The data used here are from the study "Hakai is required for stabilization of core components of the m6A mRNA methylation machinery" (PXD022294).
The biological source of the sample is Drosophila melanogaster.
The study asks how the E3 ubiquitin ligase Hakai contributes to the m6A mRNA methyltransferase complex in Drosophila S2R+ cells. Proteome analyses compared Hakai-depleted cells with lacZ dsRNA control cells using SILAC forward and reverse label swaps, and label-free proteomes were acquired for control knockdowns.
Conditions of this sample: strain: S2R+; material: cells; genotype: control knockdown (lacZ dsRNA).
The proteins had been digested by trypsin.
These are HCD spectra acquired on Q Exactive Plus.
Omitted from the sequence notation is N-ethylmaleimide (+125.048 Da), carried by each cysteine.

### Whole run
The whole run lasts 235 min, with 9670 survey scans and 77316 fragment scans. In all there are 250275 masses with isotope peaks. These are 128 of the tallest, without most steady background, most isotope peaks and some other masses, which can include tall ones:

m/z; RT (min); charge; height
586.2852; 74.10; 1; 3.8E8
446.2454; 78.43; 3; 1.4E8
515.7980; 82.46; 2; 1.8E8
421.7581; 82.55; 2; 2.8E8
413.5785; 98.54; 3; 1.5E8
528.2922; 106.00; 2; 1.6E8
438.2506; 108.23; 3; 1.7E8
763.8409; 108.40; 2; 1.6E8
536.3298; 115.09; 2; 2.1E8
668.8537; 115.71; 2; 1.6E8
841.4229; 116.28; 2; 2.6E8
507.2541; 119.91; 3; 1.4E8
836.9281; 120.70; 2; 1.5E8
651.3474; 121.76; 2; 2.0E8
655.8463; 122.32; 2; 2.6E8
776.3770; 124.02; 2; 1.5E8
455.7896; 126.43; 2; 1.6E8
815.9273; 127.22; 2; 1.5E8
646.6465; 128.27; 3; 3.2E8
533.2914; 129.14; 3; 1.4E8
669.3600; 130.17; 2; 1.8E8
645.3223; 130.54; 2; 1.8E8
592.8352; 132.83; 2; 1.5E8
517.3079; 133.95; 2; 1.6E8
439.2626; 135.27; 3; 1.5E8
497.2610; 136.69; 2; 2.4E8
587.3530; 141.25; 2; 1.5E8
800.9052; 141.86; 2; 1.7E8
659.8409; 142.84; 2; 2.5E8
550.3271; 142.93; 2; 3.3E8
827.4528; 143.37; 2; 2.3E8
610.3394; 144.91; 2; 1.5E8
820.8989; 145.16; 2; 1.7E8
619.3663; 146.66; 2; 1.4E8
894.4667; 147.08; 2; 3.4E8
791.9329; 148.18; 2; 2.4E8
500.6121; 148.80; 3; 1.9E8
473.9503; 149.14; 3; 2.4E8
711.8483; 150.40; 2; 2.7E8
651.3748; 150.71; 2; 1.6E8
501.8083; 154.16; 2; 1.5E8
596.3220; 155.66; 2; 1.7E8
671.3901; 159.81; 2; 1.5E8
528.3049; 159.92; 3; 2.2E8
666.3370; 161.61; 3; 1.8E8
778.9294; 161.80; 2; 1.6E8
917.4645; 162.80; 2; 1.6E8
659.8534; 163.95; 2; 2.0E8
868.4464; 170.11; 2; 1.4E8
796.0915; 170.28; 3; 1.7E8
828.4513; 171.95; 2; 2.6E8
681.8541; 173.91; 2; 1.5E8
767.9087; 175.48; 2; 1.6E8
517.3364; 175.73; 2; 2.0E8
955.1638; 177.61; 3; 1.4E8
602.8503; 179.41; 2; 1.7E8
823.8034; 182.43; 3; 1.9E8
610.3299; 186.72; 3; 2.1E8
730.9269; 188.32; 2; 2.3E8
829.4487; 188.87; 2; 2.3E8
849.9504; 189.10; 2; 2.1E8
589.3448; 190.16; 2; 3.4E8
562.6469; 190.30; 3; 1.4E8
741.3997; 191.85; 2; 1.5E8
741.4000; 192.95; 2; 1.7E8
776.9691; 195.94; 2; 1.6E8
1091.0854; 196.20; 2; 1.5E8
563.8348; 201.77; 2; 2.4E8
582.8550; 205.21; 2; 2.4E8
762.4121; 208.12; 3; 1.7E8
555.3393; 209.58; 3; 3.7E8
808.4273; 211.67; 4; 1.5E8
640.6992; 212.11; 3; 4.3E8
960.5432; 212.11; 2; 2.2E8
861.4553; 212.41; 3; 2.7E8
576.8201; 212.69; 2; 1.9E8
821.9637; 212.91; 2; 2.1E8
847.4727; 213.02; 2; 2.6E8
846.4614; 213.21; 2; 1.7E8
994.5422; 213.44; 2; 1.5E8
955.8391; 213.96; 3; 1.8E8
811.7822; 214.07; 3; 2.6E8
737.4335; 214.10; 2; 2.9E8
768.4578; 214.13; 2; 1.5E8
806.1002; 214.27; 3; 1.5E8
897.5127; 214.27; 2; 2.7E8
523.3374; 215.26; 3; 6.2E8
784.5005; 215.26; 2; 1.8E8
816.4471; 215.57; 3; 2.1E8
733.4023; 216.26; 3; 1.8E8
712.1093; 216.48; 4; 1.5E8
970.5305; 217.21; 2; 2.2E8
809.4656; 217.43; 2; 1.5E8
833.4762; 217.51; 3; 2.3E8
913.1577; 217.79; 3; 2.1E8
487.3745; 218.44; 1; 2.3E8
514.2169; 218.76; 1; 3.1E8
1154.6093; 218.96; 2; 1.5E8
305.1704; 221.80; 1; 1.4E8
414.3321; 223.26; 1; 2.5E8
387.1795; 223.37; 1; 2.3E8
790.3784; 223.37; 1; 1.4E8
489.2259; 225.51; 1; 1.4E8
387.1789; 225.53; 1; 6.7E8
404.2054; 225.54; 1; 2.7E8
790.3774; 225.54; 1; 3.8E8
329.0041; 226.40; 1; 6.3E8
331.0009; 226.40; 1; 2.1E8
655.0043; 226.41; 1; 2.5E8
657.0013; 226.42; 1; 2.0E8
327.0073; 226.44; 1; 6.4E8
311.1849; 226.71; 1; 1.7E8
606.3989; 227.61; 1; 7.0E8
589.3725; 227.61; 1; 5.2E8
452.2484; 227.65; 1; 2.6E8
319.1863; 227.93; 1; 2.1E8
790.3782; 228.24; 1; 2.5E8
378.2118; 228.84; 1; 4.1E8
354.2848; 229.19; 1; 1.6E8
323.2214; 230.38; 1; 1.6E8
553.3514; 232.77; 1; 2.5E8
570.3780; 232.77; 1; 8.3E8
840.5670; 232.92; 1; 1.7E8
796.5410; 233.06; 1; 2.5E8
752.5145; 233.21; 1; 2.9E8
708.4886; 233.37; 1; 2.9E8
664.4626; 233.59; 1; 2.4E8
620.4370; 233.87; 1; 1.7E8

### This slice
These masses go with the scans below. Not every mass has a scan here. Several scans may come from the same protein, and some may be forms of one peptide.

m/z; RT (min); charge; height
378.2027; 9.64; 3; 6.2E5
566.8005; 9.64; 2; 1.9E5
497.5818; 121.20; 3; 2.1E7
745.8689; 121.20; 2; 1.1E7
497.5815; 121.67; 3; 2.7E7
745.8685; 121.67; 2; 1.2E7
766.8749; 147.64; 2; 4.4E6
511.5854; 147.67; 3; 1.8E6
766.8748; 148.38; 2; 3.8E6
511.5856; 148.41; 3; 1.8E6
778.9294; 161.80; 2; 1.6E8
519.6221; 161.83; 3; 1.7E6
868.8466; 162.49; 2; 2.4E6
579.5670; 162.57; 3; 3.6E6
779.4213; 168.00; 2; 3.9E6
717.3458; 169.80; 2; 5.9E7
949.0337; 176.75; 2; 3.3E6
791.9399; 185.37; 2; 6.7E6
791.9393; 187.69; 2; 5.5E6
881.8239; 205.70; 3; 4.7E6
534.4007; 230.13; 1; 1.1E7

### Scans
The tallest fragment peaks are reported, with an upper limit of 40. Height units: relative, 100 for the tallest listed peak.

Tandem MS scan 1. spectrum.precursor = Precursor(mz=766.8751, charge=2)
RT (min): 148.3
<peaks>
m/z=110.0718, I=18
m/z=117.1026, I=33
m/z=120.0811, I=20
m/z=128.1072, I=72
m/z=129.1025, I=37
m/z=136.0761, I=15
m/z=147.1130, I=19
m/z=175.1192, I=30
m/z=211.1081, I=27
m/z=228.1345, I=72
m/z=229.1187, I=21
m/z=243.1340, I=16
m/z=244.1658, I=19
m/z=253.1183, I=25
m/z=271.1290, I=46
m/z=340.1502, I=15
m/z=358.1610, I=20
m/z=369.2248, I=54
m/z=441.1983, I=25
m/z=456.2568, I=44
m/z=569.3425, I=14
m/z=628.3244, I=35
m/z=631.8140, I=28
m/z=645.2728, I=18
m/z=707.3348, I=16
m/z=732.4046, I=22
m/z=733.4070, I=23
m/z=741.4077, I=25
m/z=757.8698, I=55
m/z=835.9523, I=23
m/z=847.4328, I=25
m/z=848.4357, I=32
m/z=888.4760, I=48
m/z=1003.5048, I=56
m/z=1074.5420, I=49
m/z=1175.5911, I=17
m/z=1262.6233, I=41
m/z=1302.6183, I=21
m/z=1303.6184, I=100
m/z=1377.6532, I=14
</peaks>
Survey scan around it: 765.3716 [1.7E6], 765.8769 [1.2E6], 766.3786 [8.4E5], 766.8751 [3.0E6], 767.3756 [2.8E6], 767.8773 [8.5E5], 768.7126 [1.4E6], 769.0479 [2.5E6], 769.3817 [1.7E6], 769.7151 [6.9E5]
Ranked matches:
- [Acetyl]-LDSTADFICRPK [good]
From: ATP-citrate synthase (Acly, Q7KN85)
Peak annotations: [(120.0811, "imm. F"), (128.1072, "a1"), (129.1025, "y1-H2O"), (147.1130, "y1"), (243.1340, "a2"), (244.1658, "y2"), (253.1183, "b2-H2O"), (271.1290, "b2"), (340.1502, "b3-H2O"), (358.1610, "b3"), (441.1983, "b4-H2O"), (628.3244, "y4"), (631.8140, "y10^2+"), (645.2728, "b6"), (741.4077, "y5"), (757.8698, "prec-H2O^2+"), (888.4760, "y6"), (1003.5048, "y7"), (1074.5420, "y8"), (1175.5911, "y9"), (1262.6233, "y10"), (1377.6532, "y11")]

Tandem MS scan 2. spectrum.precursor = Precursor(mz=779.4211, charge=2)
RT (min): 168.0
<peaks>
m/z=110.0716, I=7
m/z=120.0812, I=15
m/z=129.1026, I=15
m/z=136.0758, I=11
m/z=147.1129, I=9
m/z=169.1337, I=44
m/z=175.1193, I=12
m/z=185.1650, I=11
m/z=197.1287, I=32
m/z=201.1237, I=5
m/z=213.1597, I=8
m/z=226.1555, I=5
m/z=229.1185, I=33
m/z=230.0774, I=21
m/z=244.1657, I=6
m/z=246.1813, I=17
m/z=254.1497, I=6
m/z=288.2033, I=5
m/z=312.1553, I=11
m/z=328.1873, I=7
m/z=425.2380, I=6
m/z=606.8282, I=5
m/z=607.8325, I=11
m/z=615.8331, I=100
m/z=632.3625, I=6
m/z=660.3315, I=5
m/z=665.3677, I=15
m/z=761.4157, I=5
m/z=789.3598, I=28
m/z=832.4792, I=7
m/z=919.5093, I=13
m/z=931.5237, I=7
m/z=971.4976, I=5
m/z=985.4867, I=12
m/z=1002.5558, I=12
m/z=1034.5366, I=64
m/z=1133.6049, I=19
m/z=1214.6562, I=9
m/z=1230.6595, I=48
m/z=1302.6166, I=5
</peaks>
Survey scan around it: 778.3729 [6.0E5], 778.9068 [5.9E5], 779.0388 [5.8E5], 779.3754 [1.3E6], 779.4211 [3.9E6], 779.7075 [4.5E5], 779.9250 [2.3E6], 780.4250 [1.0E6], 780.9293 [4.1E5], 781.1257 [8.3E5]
Ranked matches:
- LDVPVN[Deamidated]SSLSLADVK [firm]
From: ATP-citrate synthase (Acly, Q7KN85)
Peak annotations: [(129.1026, "y1-H2O"), (147.1129, "y1"), (169.1337, "internal VP-CO"), (197.1287, "internal VP"), (201.1237, "a2"), (229.1185, "b2"), (246.1813, "y2"), (312.1553, "internal DVP"), (328.1873, "b3"), (425.2380, "b4"), (606.8282, "y12-H2O^2+"), (615.8331, "y12^2+"), (632.3625, "y6"), (665.3677, "y13^2+"), (832.4792, "y8"), (919.5093, "y9"), (1034.5366, "y10"), (1133.6049, "y11"), (1230.6595, "y12")]

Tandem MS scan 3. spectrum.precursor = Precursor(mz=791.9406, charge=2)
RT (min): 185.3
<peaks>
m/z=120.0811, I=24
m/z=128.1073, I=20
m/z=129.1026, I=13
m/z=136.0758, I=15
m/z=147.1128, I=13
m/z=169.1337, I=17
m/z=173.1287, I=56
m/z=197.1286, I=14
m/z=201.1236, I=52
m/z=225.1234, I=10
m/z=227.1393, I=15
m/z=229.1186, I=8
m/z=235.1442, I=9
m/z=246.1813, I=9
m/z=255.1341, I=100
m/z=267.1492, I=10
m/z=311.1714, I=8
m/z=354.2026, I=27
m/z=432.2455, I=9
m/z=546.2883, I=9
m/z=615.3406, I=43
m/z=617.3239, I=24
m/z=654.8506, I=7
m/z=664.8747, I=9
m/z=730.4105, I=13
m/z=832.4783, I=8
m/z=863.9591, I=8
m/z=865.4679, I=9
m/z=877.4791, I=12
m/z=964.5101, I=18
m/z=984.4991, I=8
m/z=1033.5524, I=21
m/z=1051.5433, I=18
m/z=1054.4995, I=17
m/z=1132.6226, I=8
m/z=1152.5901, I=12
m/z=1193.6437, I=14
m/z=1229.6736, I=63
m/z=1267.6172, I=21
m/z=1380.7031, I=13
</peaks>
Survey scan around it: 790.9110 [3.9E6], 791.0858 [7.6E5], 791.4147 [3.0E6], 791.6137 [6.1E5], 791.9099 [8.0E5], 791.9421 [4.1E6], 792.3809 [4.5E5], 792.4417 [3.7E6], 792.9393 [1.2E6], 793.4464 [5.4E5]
Compared with scan 2, the neutral mass is about 25.04 Da heavier. The peaks in common include that scan's y1, y2 and y8.
Ranked matches:
- [Delta:H(2)C(2)]-LDVPVNSSLSLADVK [fair]
From: ATP-citrate synthase (Acly, Q7KN85), if the peptide is right
Peak annotations: [(129.1026, "y1-H2O"), (147.1128, "y1"), (169.1337, "internal VP-CO"), (173.1287, "internal SL-CO"), (197.1286, "internal VP"), (201.1236, "internal SL"), (227.1393, "a2"), (246.1813, "y2"), (255.1341, "b2"), (311.1714, "internal PVN"), (354.2026, "b3"), (432.2455, "y4"), (615.3406, "y12^2+"), (664.8747, "y13^2+"), (832.4783, "y8"), (1033.5524, "y10"), (1132.6226, "y11"), (1229.6736, "y12")]

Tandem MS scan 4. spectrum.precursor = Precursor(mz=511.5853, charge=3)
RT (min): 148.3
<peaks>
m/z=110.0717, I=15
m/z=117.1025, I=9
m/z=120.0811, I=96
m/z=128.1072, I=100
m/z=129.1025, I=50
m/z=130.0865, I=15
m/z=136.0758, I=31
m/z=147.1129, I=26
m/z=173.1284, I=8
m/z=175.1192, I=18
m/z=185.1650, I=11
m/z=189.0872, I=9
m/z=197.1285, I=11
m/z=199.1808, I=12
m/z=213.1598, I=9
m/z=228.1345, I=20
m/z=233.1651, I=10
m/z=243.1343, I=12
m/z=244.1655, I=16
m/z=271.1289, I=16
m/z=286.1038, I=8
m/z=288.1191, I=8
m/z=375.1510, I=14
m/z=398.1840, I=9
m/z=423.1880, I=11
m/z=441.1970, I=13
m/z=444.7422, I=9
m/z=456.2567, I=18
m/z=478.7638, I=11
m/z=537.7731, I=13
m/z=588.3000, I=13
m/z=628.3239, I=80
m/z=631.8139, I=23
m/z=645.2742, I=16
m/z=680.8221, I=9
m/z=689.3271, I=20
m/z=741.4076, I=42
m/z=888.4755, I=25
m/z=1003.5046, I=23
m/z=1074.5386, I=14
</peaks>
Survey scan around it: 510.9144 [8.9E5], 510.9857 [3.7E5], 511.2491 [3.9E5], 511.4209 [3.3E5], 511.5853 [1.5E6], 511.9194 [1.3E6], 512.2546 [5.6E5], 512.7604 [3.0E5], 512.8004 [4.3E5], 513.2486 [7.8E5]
The same neutral mass as scan 1, at another charge and at about the same time. Shared peaks include scan 1's y1, y2, y4, y5, y6, y7, y8 and y10^2+.
Ranked matches:
- [Acetyl]-LDSTADFICRPK [good]
From: ATP-citrate synthase (Acly, Q7KN85)
Peak annotations: [(120.0811, "imm. F"), (128.1072, "a1"), (129.1025, "y1-H2O"), (130.0865, "y1-NH3"), (147.1129, "y1"), (189.0872, "internal ST"), (243.1343, "a2"), (244.1655, "y2"), (271.1289, "b2"), (288.1191, "internal TAD"), (375.1510, "internal DSTA"), (441.1970, "b4-H2O"), (444.7422, "y6^2+"), (537.7731, "y8^2+"), (588.3000, "y9^2+"), (628.3239, "y4"), (631.8139, "y10^2+"), (645.2742, "b6"), (689.3271, "y11^2+"), (741.4076, "y5"), (888.4755, "y6"), (1003.5046, "y7"), (1074.5386, "y8")]

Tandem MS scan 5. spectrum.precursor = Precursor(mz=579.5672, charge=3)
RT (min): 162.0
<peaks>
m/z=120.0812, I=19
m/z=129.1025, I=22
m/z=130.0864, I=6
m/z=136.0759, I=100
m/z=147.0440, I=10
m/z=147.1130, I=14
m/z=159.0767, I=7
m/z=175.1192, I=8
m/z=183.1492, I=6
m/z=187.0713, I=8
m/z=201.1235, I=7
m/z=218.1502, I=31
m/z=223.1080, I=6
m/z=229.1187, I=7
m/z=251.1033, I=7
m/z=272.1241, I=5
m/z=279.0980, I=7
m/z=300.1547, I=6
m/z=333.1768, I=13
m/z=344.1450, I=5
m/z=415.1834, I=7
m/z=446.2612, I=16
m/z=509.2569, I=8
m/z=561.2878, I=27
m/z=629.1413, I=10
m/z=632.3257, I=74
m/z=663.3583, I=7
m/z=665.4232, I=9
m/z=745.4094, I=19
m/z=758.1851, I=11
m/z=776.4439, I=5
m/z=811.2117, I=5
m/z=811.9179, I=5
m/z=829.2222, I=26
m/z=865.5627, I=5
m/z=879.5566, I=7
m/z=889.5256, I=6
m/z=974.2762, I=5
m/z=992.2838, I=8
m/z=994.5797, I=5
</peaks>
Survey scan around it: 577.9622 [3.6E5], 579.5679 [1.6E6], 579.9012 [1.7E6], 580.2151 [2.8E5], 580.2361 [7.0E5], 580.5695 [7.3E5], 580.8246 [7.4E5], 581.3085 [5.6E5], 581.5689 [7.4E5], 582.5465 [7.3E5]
Ranked matches:
- DAYPEEAYIADLDAK, carrying an iron(III) ion in place of three protons (+52.911 Da) at an undetermined site [good]
From: ATP-citrate synthase (Acly, Q7KN85)
Peak annotations: [(129.1025, "y1-H2O"), (130.0864, "y1-NH3"), (136.0759, "imm. Y"), (147.1130, "y1"), (159.0767, "a2"), (187.0713, "b2"), (201.1235, "y2-NH3"), (218.1502, "y2"), (229.1187, "internal DL"), (300.1547, "internal IAD"), (333.1768, "y3"), (344.1450, "internal DLD"), (415.1834, "internal ADLD"), (446.2612, "y4"), (561.2878, "y5"), (629.1413, "b5"), (632.3257, "y6"), (745.4094, "y7"), (758.1851, "b6"), (811.2117, "b7-H2O"), (829.2222, "b7"), (974.2762, "b8-H2O"), (992.2838, "b8")]

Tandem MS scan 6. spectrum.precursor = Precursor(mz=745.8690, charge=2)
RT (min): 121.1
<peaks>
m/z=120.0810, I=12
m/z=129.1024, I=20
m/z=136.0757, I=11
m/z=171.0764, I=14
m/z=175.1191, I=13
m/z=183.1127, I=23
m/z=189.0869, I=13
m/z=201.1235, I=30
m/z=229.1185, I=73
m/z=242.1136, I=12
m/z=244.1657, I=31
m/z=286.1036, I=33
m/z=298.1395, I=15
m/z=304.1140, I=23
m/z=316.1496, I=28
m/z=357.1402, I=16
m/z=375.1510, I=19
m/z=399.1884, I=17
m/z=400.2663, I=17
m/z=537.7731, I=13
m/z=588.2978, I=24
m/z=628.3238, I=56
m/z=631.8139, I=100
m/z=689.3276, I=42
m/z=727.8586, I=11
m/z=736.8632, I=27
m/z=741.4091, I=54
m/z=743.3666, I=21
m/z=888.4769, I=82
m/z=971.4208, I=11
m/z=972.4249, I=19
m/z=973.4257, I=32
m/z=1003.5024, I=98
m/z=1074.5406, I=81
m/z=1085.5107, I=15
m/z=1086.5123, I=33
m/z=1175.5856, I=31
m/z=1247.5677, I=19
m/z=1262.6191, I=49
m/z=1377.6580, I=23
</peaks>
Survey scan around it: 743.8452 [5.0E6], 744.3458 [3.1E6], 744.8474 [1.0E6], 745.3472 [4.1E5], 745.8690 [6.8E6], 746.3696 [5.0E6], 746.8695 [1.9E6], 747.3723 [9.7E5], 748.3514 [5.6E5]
Against scan 4, the neutral mass is about 42.01 Da lighter. The peaks in common include scan 4's y5, y6, y7, y8, y8^2+, y9^2+, y10^2+ and y11^2+. Moved by the same mass: that scan's b2 to 229.1185.
Ranked matches:
- LDSTADFICRPK [firm]
From: ATP-citrate synthase (Acly, Q7KN85)
Peak annotations: [(120.0810, "imm. F"), (129.1024, "y1-H2O"), (171.0764, "internal ST-H2O"), (189.0869, "internal ST"), (201.1235, "a2"), (229.1185, "b2"), (244.1657, "y2"), (286.1036, "internal DST-H2O"), (298.1395, "b3-H2O"), (304.1140, "internal DST"), (316.1496, "b3"), (375.1510, "internal DSTA"), (399.1884, "b4-H2O"), (400.2663, "y3"), (537.7731, "y8^2+"), (588.2978, "y9^2+"), (628.3238, "y4"), (631.8139, "y10^2+"), (689.3276, "y11^2+"), (736.8632, "prec-H2O^2+"), (741.4091, "y5"), (888.4769, "y6"), (1003.5024, "y7"), (1074.5406, "y8"), (1175.5856, "y9"), (1247.5677, "b10"), (1262.6191, "y10"), (1377.6580, "y11")]

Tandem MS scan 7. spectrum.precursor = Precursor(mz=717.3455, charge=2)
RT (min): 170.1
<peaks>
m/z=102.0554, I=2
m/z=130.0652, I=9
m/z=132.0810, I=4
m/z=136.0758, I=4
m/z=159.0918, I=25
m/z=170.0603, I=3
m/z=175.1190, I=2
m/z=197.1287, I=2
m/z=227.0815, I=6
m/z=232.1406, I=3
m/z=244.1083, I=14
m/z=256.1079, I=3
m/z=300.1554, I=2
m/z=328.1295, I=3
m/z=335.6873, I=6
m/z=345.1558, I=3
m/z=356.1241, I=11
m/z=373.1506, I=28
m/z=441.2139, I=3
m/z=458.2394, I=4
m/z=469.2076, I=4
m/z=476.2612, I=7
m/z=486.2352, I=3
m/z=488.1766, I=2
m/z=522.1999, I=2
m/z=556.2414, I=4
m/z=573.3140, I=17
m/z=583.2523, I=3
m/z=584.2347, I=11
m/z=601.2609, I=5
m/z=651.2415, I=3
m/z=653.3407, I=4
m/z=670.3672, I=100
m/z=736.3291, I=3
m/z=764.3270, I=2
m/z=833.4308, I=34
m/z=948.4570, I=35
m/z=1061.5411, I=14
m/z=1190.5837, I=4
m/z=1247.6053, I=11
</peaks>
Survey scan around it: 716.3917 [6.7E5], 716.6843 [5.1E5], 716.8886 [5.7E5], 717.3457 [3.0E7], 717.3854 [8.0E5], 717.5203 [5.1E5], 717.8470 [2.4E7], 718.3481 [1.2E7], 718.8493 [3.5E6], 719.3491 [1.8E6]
Ranked matches:
- WGEIDYPPPFGR [firm]
From: ATP-citrate synthase (Acly, Q7KN85)
Peak annotations: [(102.0554, "imm. E"), (136.0758, "imm. Y"), (159.0918, "imm. W"), (175.1190, "y1"), (232.1406, "y2"), (244.1083, "b2"), (300.1554, "internal GEI"), (335.6873, "y6^2+"), (345.1558, "a3"), (373.1506, "b3"), (458.2394, "a4"), (476.2612, "y4"), (486.2352, "b4"), (573.3140, "y5"), (583.2523, "b5-H2O"), (601.2609, "b5"), (653.3407, "y6-NH3"), (670.3672, "y6"), (736.3291, "a6"), (764.3270, "b6"), (833.4308, "y7"), (948.4570, "y8"), (1061.5411, "y9"), (1190.5837, "y10"), (1247.6053, "y11")]

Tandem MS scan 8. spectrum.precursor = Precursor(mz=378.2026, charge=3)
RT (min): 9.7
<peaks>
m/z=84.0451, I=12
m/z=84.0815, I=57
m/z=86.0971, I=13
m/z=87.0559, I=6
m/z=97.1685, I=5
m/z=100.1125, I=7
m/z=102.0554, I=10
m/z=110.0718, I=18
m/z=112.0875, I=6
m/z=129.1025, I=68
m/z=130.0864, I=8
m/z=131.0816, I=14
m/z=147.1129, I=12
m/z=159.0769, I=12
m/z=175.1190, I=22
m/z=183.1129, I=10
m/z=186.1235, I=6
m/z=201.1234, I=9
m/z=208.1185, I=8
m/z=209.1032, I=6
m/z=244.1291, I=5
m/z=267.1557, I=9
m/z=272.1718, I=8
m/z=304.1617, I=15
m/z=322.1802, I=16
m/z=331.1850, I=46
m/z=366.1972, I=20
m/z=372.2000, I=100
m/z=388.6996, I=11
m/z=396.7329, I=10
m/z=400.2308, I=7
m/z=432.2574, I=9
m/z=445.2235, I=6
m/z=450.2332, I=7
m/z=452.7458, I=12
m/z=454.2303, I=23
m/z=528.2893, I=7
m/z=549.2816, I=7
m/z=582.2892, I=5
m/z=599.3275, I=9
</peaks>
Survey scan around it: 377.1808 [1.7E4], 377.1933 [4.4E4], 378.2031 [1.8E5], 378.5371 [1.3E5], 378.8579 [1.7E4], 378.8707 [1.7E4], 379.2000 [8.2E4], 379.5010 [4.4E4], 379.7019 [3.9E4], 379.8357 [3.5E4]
Ranked matches:
- EVKDAGTKER [firm]
From: ATP-citrate synthase (Acly, Q7KN85)
Peak annotations: [(84.0451, "imm. E-H2O"), (84.0815, "imm. K-NH3"), (102.0554, "a1"), (112.0875, "imm. R-NH3"), (131.0816, "internal GT-CO"), (159.0769, "internal GT"), (175.1190, "y1"), (201.1234, "a2"), (208.1185, "y3-NH3^2+"), (244.1291, "internal KD"), (267.1557, "y4^2+"), (304.1617, "y2"), (322.1802, "y6-H2O^2+"), (331.1850, "y6^2+"), (372.2000, "prec-H2O^3+"), (388.6996, "y7^2+"), (432.2574, "y3"), (452.7458, "y8^2+"), (454.2303, "b4-H2O"), (582.2892, "b6-H2O")]

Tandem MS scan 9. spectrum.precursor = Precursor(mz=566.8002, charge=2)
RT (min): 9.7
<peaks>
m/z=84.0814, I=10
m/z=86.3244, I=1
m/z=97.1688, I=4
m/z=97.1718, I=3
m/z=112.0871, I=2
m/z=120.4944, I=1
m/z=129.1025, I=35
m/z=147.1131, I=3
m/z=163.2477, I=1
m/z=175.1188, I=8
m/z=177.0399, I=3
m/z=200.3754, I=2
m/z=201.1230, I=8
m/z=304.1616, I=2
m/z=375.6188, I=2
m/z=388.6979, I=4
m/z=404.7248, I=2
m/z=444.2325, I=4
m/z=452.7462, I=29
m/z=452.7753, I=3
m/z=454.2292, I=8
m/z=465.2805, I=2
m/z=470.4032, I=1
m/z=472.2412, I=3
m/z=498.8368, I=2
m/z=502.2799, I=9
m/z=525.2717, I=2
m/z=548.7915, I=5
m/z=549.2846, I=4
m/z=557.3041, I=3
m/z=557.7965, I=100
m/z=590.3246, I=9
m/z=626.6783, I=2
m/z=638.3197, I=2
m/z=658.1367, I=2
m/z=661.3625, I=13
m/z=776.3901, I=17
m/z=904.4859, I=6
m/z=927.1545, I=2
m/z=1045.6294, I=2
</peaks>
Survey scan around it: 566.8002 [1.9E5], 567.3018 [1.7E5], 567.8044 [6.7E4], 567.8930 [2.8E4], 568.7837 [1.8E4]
Same neutral mass as scan 8, in a different charge state and at about the same time. The peaks in common include that scan's y1, y2, y7^2+ and y8^2+.
Ranked matches:
- EVKDAGTKER [firm]
From: ATP-citrate synthase (Acly, Q7KN85)
Peak annotations: [(84.0814, "imm. K-NH3"), (112.0871, "imm. R-NH3"), (175.1188, "y1"), (201.1230, "a2"), (304.1616, "y2"), (388.6979, "y7^2+"), (444.2325, "y8-NH3^2+"), (452.7462, "y8^2+"), (454.2292, "b4-H2O"), (472.2412, "b4"), (502.2799, "y9^2+"), (525.2717, "b5-H2O"), (557.7965, "prec-H2O^2+"), (590.3246, "y5"), (661.3625, "y6"), (776.3901, "y7"), (904.4859, "y8")]

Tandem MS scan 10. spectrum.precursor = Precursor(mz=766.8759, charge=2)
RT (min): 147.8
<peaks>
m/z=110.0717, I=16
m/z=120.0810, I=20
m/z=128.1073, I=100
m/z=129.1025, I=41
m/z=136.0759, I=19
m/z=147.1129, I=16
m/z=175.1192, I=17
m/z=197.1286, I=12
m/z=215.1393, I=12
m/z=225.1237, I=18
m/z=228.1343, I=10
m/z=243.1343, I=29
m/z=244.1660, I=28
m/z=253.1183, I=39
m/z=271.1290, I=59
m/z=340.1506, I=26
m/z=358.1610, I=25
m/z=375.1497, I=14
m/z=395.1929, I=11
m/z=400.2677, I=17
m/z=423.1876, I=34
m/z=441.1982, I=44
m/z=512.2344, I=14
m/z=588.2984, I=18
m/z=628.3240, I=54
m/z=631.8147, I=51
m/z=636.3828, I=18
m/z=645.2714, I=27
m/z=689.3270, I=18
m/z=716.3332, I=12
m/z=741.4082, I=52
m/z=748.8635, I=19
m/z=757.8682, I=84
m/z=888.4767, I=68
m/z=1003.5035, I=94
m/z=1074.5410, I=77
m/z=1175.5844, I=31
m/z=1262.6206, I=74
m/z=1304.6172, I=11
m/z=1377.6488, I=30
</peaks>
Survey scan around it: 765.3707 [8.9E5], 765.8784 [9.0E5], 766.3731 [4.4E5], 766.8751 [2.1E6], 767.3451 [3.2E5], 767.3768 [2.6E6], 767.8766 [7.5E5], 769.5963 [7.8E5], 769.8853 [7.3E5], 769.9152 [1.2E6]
The same precursor as scan 1 and at about the same time. Shared peaks include that scan's y5, y6, y7, y8, y9, y10, y10^2+ and y11.
Ranked matches:
- [Acetyl]-LDSTADFICRPK [good]
From: ATP-citrate synthase (Acly, Q7KN85)
Peak annotations: [(120.0810, "imm. F"), (128.1073, "a1"), (129.1025, "y1-H2O"), (147.1129, "y1"), (243.1343, "a2"), (244.1660, "y2"), (253.1183, "b2-H2O"), (271.1290, "b2"), (340.1506, "b3-H2O"), (358.1610, "b3"), (375.1497, "internal DSTA"), (400.2677, "y3"), (441.1982, "b4-H2O"), (512.2344, "b5-H2O"), (588.2984, "y9^2+"), (628.3240, "y4"), (631.8147, "y10^2+"), (645.2714, "b6"), (689.3270, "y11^2+"), (741.4082, "y5"), (757.8682, "prec-H2O^2+"), (888.4767, "y6"), (1003.5035, "y7"), (1074.5410, "y8"), (1175.5844, "y9"), (1262.6206, "y10"), (1377.6488, "y11")]

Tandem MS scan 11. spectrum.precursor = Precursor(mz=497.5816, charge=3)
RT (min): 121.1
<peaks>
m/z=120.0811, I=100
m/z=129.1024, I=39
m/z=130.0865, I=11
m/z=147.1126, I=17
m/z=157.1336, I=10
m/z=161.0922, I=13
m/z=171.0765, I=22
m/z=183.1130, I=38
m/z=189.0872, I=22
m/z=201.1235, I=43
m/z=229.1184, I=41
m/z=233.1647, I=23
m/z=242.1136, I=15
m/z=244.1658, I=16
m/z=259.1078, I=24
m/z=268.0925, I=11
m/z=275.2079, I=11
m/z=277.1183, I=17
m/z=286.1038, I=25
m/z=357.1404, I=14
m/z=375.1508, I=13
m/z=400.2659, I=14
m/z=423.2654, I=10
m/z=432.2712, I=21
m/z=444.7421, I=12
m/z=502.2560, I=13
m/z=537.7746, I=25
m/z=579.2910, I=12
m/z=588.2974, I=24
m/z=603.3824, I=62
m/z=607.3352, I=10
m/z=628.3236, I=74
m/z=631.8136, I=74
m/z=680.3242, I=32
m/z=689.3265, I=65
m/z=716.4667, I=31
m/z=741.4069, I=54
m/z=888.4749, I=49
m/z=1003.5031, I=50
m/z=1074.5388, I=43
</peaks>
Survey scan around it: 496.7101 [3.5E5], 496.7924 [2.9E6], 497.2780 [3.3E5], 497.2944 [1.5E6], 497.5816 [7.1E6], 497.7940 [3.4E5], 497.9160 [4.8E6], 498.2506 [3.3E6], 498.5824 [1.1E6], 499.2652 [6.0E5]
The same neutral mass as scan 6, at another charge and at about the same time. The peaks in common include that scan's y5, y6, y7, y8, y8^2+, y9^2+, y10^2+ and y11^2+.
Ranked matches:
- LDSTADFICRPK [firm]
From: ATP-citrate synthase (Acly, Q7KN85)
Peak annotations: [(120.0811, "imm. F"), (129.1024, "y1-H2O"), (130.0865, "y1-NH3"), (147.1126, "y1"), (161.0922, "internal ST-CO"), (171.0765, "internal ST-H2O"), (189.0872, "internal ST"), (201.1235, "a2"), (229.1184, "b2"), (244.1658, "y2"), (375.1508, "internal DSTA"), (400.2659, "y3"), (444.7421, "y6^2+"), (502.2560, "y7^2+"), (537.7746, "y8^2+"), (579.2910, "y9-H2O^2+"), (588.2974, "y9^2+"), (628.3236, "y4"), (631.8136, "y10^2+"), (680.3242, "y11-H2O^2+"), (689.3265, "y11^2+"), (741.4069, "y5"), (888.4749, "y6"), (1003.5031, "y7"), (1074.5388, "y8")]

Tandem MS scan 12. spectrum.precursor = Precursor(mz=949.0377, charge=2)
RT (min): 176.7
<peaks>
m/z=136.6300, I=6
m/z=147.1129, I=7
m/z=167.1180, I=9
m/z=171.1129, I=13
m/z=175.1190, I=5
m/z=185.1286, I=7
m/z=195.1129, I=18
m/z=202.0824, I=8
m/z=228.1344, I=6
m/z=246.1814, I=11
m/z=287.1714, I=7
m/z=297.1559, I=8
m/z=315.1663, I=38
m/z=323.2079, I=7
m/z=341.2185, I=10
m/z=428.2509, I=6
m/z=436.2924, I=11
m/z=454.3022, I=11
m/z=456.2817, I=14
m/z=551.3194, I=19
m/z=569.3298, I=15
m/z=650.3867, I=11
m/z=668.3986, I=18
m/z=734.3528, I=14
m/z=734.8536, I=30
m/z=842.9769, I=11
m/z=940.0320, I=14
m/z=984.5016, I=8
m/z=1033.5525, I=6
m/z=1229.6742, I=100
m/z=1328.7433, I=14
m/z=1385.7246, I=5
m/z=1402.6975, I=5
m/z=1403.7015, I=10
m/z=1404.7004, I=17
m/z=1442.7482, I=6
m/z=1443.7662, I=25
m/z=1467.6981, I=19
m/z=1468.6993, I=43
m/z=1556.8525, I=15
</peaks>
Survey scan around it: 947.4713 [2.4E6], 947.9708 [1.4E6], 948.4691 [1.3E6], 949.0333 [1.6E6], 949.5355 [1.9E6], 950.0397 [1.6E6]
Ranked matches:
- [Acetyl]-AVKLDVPVNSSLSLADVK [speculative]
From: ATP-citrate synthase (Acly, Q7KN85), if the peptide is right
Peak annotations: [(147.1129, "y1"), (185.1286, "a2"), (195.1129, "b2-H2O"), (202.0824, "internal NS"), (246.1814, "y2"), (323.2079, "b3-H2O"), (341.2185, "b3"), (436.2924, "b4-H2O"), (454.3022, "b4"), (456.2817, "internal VKLD"), (551.3194, "b5-H2O"), (569.3298, "b5"), (650.3867, "b6-H2O"), (668.3986, "b6"), (842.9769, "y16^2+"), (940.0320, "prec-H2O^2+"), (1033.5525, "y10"), (1229.6742, "y12"), (1328.7433, "y13"), (1443.7662, "y14"), (1556.8525, "y15")]

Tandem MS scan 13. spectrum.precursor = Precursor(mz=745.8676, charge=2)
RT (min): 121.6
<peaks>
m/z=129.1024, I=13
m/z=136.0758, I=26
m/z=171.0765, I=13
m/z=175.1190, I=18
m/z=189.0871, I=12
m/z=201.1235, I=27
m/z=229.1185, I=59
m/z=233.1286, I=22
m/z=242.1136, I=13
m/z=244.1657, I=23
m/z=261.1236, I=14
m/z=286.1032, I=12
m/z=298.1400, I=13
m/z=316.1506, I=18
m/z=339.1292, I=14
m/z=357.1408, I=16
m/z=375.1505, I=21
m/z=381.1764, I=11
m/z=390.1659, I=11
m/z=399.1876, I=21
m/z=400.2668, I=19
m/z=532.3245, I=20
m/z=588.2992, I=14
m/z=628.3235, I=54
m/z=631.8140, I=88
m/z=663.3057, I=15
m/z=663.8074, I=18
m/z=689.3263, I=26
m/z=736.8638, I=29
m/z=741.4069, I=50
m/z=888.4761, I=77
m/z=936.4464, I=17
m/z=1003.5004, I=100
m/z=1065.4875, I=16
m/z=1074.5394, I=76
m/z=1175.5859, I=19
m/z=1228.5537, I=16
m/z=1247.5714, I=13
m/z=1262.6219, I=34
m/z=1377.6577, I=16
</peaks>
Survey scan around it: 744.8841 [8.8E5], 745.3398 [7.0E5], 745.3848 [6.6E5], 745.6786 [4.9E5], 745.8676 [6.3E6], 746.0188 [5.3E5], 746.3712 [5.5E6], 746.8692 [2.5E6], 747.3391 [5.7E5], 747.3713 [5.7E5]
The same neutral mass as scan 11, in a different charge state. Shared peaks include that scan's y4, y5, y6, y7, y8, y9^2+, y10^2+ and y11^2+.
Ranked matches:
- LDSTADFICRPK [firm]
From: ATP-citrate synthase (Acly, Q7KN85)
Peak annotations: [(129.1024, "y1-H2O"), (171.0765, "internal ST-H2O"), (189.0871, "internal ST"), (201.1235, "a2"), (229.1185, "b2"), (244.1657, "y2"), (298.1400, "b3-H2O"), (316.1506, "b3"), (375.1505, "internal DSTA"), (399.1876, "b4-H2O"), (400.2668, "y3"), (588.2992, "y9^2+"), (628.3235, "y4"), (631.8140, "y10^2+"), (663.8074, "b11-H2O^2+"), (689.3263, "y11^2+"), (736.8638, "prec-H2O^2+"), (741.4069, "y5"), (888.4761, "y6"), (1003.5004, "y7"), (1074.5394, "y8"), (1175.5859, "y9"), (1247.5714, "b10"), (1262.6219, "y10"), (1377.6577, "y11")]

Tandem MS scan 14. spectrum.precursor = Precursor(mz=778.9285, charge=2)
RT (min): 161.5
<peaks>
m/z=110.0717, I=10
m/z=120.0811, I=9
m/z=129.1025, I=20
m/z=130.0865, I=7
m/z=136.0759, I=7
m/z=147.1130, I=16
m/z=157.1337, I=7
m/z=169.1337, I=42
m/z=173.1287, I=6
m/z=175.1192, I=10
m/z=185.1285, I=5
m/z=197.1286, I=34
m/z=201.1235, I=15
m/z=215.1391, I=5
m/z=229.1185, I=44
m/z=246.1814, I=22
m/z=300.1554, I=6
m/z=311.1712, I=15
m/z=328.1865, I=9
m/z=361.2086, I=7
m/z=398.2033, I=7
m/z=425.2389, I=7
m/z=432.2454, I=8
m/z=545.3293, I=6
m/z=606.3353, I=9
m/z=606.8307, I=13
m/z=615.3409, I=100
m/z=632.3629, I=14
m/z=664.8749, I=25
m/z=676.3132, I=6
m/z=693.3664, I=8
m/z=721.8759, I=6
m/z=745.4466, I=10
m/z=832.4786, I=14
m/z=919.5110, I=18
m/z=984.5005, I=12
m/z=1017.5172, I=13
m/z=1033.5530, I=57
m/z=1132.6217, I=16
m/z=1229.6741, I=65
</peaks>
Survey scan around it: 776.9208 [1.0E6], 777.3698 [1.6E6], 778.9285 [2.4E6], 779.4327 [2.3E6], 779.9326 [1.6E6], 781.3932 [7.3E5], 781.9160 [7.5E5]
Against scan 2, this peptide measures about 0.99 Da lighter. The peaks in common include scan 2's b2, b3, b4, y1, y2, y6, y8 and y9. Moved by the same mass, divided by the ion's charge: that scan's y10 to 1033.5530, y11 to 1132.6217, y12 to 1229.6741, y12^2+ to 615.3409, y13^2+ to 664.8749.
Ranked matches:
- LDVPVNSSLSLADVK [firm]
From: ATP-citrate synthase (Acly, Q7KN85)
Peak annotations: [(129.1025, "y1-H2O"), (130.0865, "y1-NH3"), (147.1130, "y1"), (157.1337, "internal LA-CO"), (169.1337, "internal VP-CO"), (185.1285, "internal LA"), (197.1286, "internal VP"), (201.1235, "a2"), (229.1185, "b2"), (246.1814, "y2"), (300.1554, "internal LAD"), (311.1712, "internal PVN"), (328.1865, "b3"), (361.2086, "y3"), (398.2033, "internal PVNS"), (425.2389, "b4"), (432.2454, "y4"), (545.3293, "y5"), (606.3353, "y12-H2O^2+"), (606.8307, "y12-NH3^2+"), (615.3409, "y12^2+"), (632.3629, "y6"), (664.8749, "y13^2+"), (745.4466, "y7"), (832.4786, "y8"), (919.5110, "y9"), (1033.5530, "y10"), (1132.6217, "y11"), (1229.6741, "y12")]

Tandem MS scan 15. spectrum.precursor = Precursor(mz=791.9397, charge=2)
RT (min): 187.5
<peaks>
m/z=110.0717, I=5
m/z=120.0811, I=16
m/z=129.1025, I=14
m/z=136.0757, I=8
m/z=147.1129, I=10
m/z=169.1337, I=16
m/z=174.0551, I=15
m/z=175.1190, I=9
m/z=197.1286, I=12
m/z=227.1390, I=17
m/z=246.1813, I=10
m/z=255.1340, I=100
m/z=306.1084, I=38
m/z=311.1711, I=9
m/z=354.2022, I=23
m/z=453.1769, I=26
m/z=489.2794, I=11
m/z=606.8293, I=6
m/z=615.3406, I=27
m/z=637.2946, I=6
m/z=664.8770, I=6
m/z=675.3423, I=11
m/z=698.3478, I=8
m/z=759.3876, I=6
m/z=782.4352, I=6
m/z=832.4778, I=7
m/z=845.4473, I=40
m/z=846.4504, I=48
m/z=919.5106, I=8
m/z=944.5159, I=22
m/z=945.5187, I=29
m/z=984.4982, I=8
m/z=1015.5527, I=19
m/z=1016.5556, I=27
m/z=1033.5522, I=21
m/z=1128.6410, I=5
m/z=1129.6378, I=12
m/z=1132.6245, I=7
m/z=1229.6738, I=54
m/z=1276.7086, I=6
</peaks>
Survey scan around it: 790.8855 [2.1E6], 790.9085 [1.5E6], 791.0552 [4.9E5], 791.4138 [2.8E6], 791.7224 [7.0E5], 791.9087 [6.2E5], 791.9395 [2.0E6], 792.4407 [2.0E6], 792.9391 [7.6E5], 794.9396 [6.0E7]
Compared with scan 14, the neutral mass is about 26.02 Da heavier. Shared peaks include scan 14's y2, y8, y9, y10, y11, y12, y12^2+ and y13^2+. Shifted by that mass: scan 14's b2 to 255.1340, b3 to 354.2022.
Ranked matches:
- [Delta:H(2)C(2)]-LDVPVNSSLSLADVK [fair]
From: ATP-citrate synthase (Acly, Q7KN85), if the peptide is right
Peak annotations: [(129.1025, "y1-H2O"), (147.1129, "y1"), (169.1337, "internal VP-CO"), (197.1286, "internal VP"), (227.1390, "a2"), (246.1813, "y2"), (255.1340, "b2"), (311.1711, "internal PVN"), (354.2022, "b3"), (606.8293, "y12-NH3^2+"), (615.3406, "y12^2+"), (664.8770, "y13^2+"), (832.4778, "y8"), (919.5106, "y9"), (1033.5522, "y10"), (1132.6245, "y11"), (1229.6738, "y12")]

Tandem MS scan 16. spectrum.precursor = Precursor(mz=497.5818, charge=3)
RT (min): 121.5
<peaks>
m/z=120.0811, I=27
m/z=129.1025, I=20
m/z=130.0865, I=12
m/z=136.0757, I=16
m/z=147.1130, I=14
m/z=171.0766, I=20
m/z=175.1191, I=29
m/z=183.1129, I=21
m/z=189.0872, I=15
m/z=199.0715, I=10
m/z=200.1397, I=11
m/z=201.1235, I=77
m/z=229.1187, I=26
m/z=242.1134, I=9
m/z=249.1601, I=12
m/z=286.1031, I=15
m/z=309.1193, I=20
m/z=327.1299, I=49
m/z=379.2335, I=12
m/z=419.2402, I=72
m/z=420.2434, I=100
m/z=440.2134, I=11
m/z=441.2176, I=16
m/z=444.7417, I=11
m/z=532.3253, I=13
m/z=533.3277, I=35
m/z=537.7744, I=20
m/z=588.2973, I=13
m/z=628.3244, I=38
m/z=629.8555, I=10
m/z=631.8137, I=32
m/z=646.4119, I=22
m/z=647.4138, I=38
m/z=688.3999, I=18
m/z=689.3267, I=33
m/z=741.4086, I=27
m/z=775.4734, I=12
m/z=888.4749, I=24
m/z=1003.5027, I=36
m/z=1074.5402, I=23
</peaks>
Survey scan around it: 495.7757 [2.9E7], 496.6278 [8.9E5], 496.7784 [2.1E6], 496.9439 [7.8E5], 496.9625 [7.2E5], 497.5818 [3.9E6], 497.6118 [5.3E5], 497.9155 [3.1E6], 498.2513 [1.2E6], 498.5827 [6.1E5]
The same neutral mass as scan 6, at another charge and at about the same time. Recurring here: scan 6's y5, y6, y7, y8, y8^2+, y9^2+, y10^2+ and y11^2+.
Ranked matches:
- LDSTADFICRPK [firm]
From: ATP-citrate synthase (Acly, Q7KN85)
Peak annotations: [(120.0811, "imm. F"), (129.1025, "y1-H2O"), (130.0865, "y1-NH3"), (147.1130, "y1"), (171.0766, "internal ST-H2O"), (189.0872, "internal ST"), (201.1235, "a2"), (229.1187, "b2"), (444.7417, "y6^2+"), (537.7744, "y8^2+"), (588.2973, "y9^2+"), (628.3244, "y4"), (631.8137, "y10^2+"), (689.3267, "y11^2+"), (741.4086, "y5"), (888.4749, "y6"), (1003.5027, "y7"), (1074.5402, "y8")]

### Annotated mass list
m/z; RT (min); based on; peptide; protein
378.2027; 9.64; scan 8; EVKDAGTKER; Acly
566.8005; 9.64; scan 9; EVKDAGTKER; Acly
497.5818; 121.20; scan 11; LDSTADFICRPK; Acly
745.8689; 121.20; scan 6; LDSTADFICRPK; Acly
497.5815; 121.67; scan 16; LDSTADFICRPK; Acly
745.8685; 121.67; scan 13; LDSTADFICRPK; Acly
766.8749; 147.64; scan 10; [Acetyl]-LDSTADFICRPK; Acly
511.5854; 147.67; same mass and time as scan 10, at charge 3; [Acetyl]-LDSTADFICRPK; Acly
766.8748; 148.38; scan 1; [Acetyl]-LDSTADFICRPK; Acly
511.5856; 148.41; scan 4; [Acetyl]-LDSTADFICRPK; Acly
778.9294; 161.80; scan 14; LDVPVNSSLSLADVK; Acly
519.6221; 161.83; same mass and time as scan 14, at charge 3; LDVPVNSSLSLADVK; Acly
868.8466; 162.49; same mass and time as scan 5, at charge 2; DAYPEEAYIADLDAK with an iron(III) ion in place of three protons (+52.911 Da); the site is not settled; Acly
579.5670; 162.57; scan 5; DAYPEEAYIADLDAK + an iron(III) ion in place of three protons (+52.911 Da) (site open); Acly
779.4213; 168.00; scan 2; LDVPVN[Deamidated]SSLSLADVK; Acly
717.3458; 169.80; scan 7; WGEIDYPPPFGR; Acly
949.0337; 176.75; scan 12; [Acetyl]-AVKLDVPVNSSLSLADVK (only a guess); Acly, if the peptide is right
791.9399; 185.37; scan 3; [Delta:H(2)C(2)]-LDVPVNSSLSLADVK (uncertain); Acly, if the peptide is right
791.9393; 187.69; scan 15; [Delta:H(2)C(2)]-LDVPVNSSLSLADVK (uncertain); Acly, if the peptide is right
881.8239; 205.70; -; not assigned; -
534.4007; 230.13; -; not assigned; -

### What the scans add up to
- Scans 1, 2, 4, 5, 6, 7, 8, 9, 10, 11, 13, 14 and 16: 5 peptides of ATP-citrate synthase (Acly, Q7KN85). These scans cover residues 152-166, 172-181 and 222-260 of its 1112 residues. Scans 3, 12 and 15 may belong here too.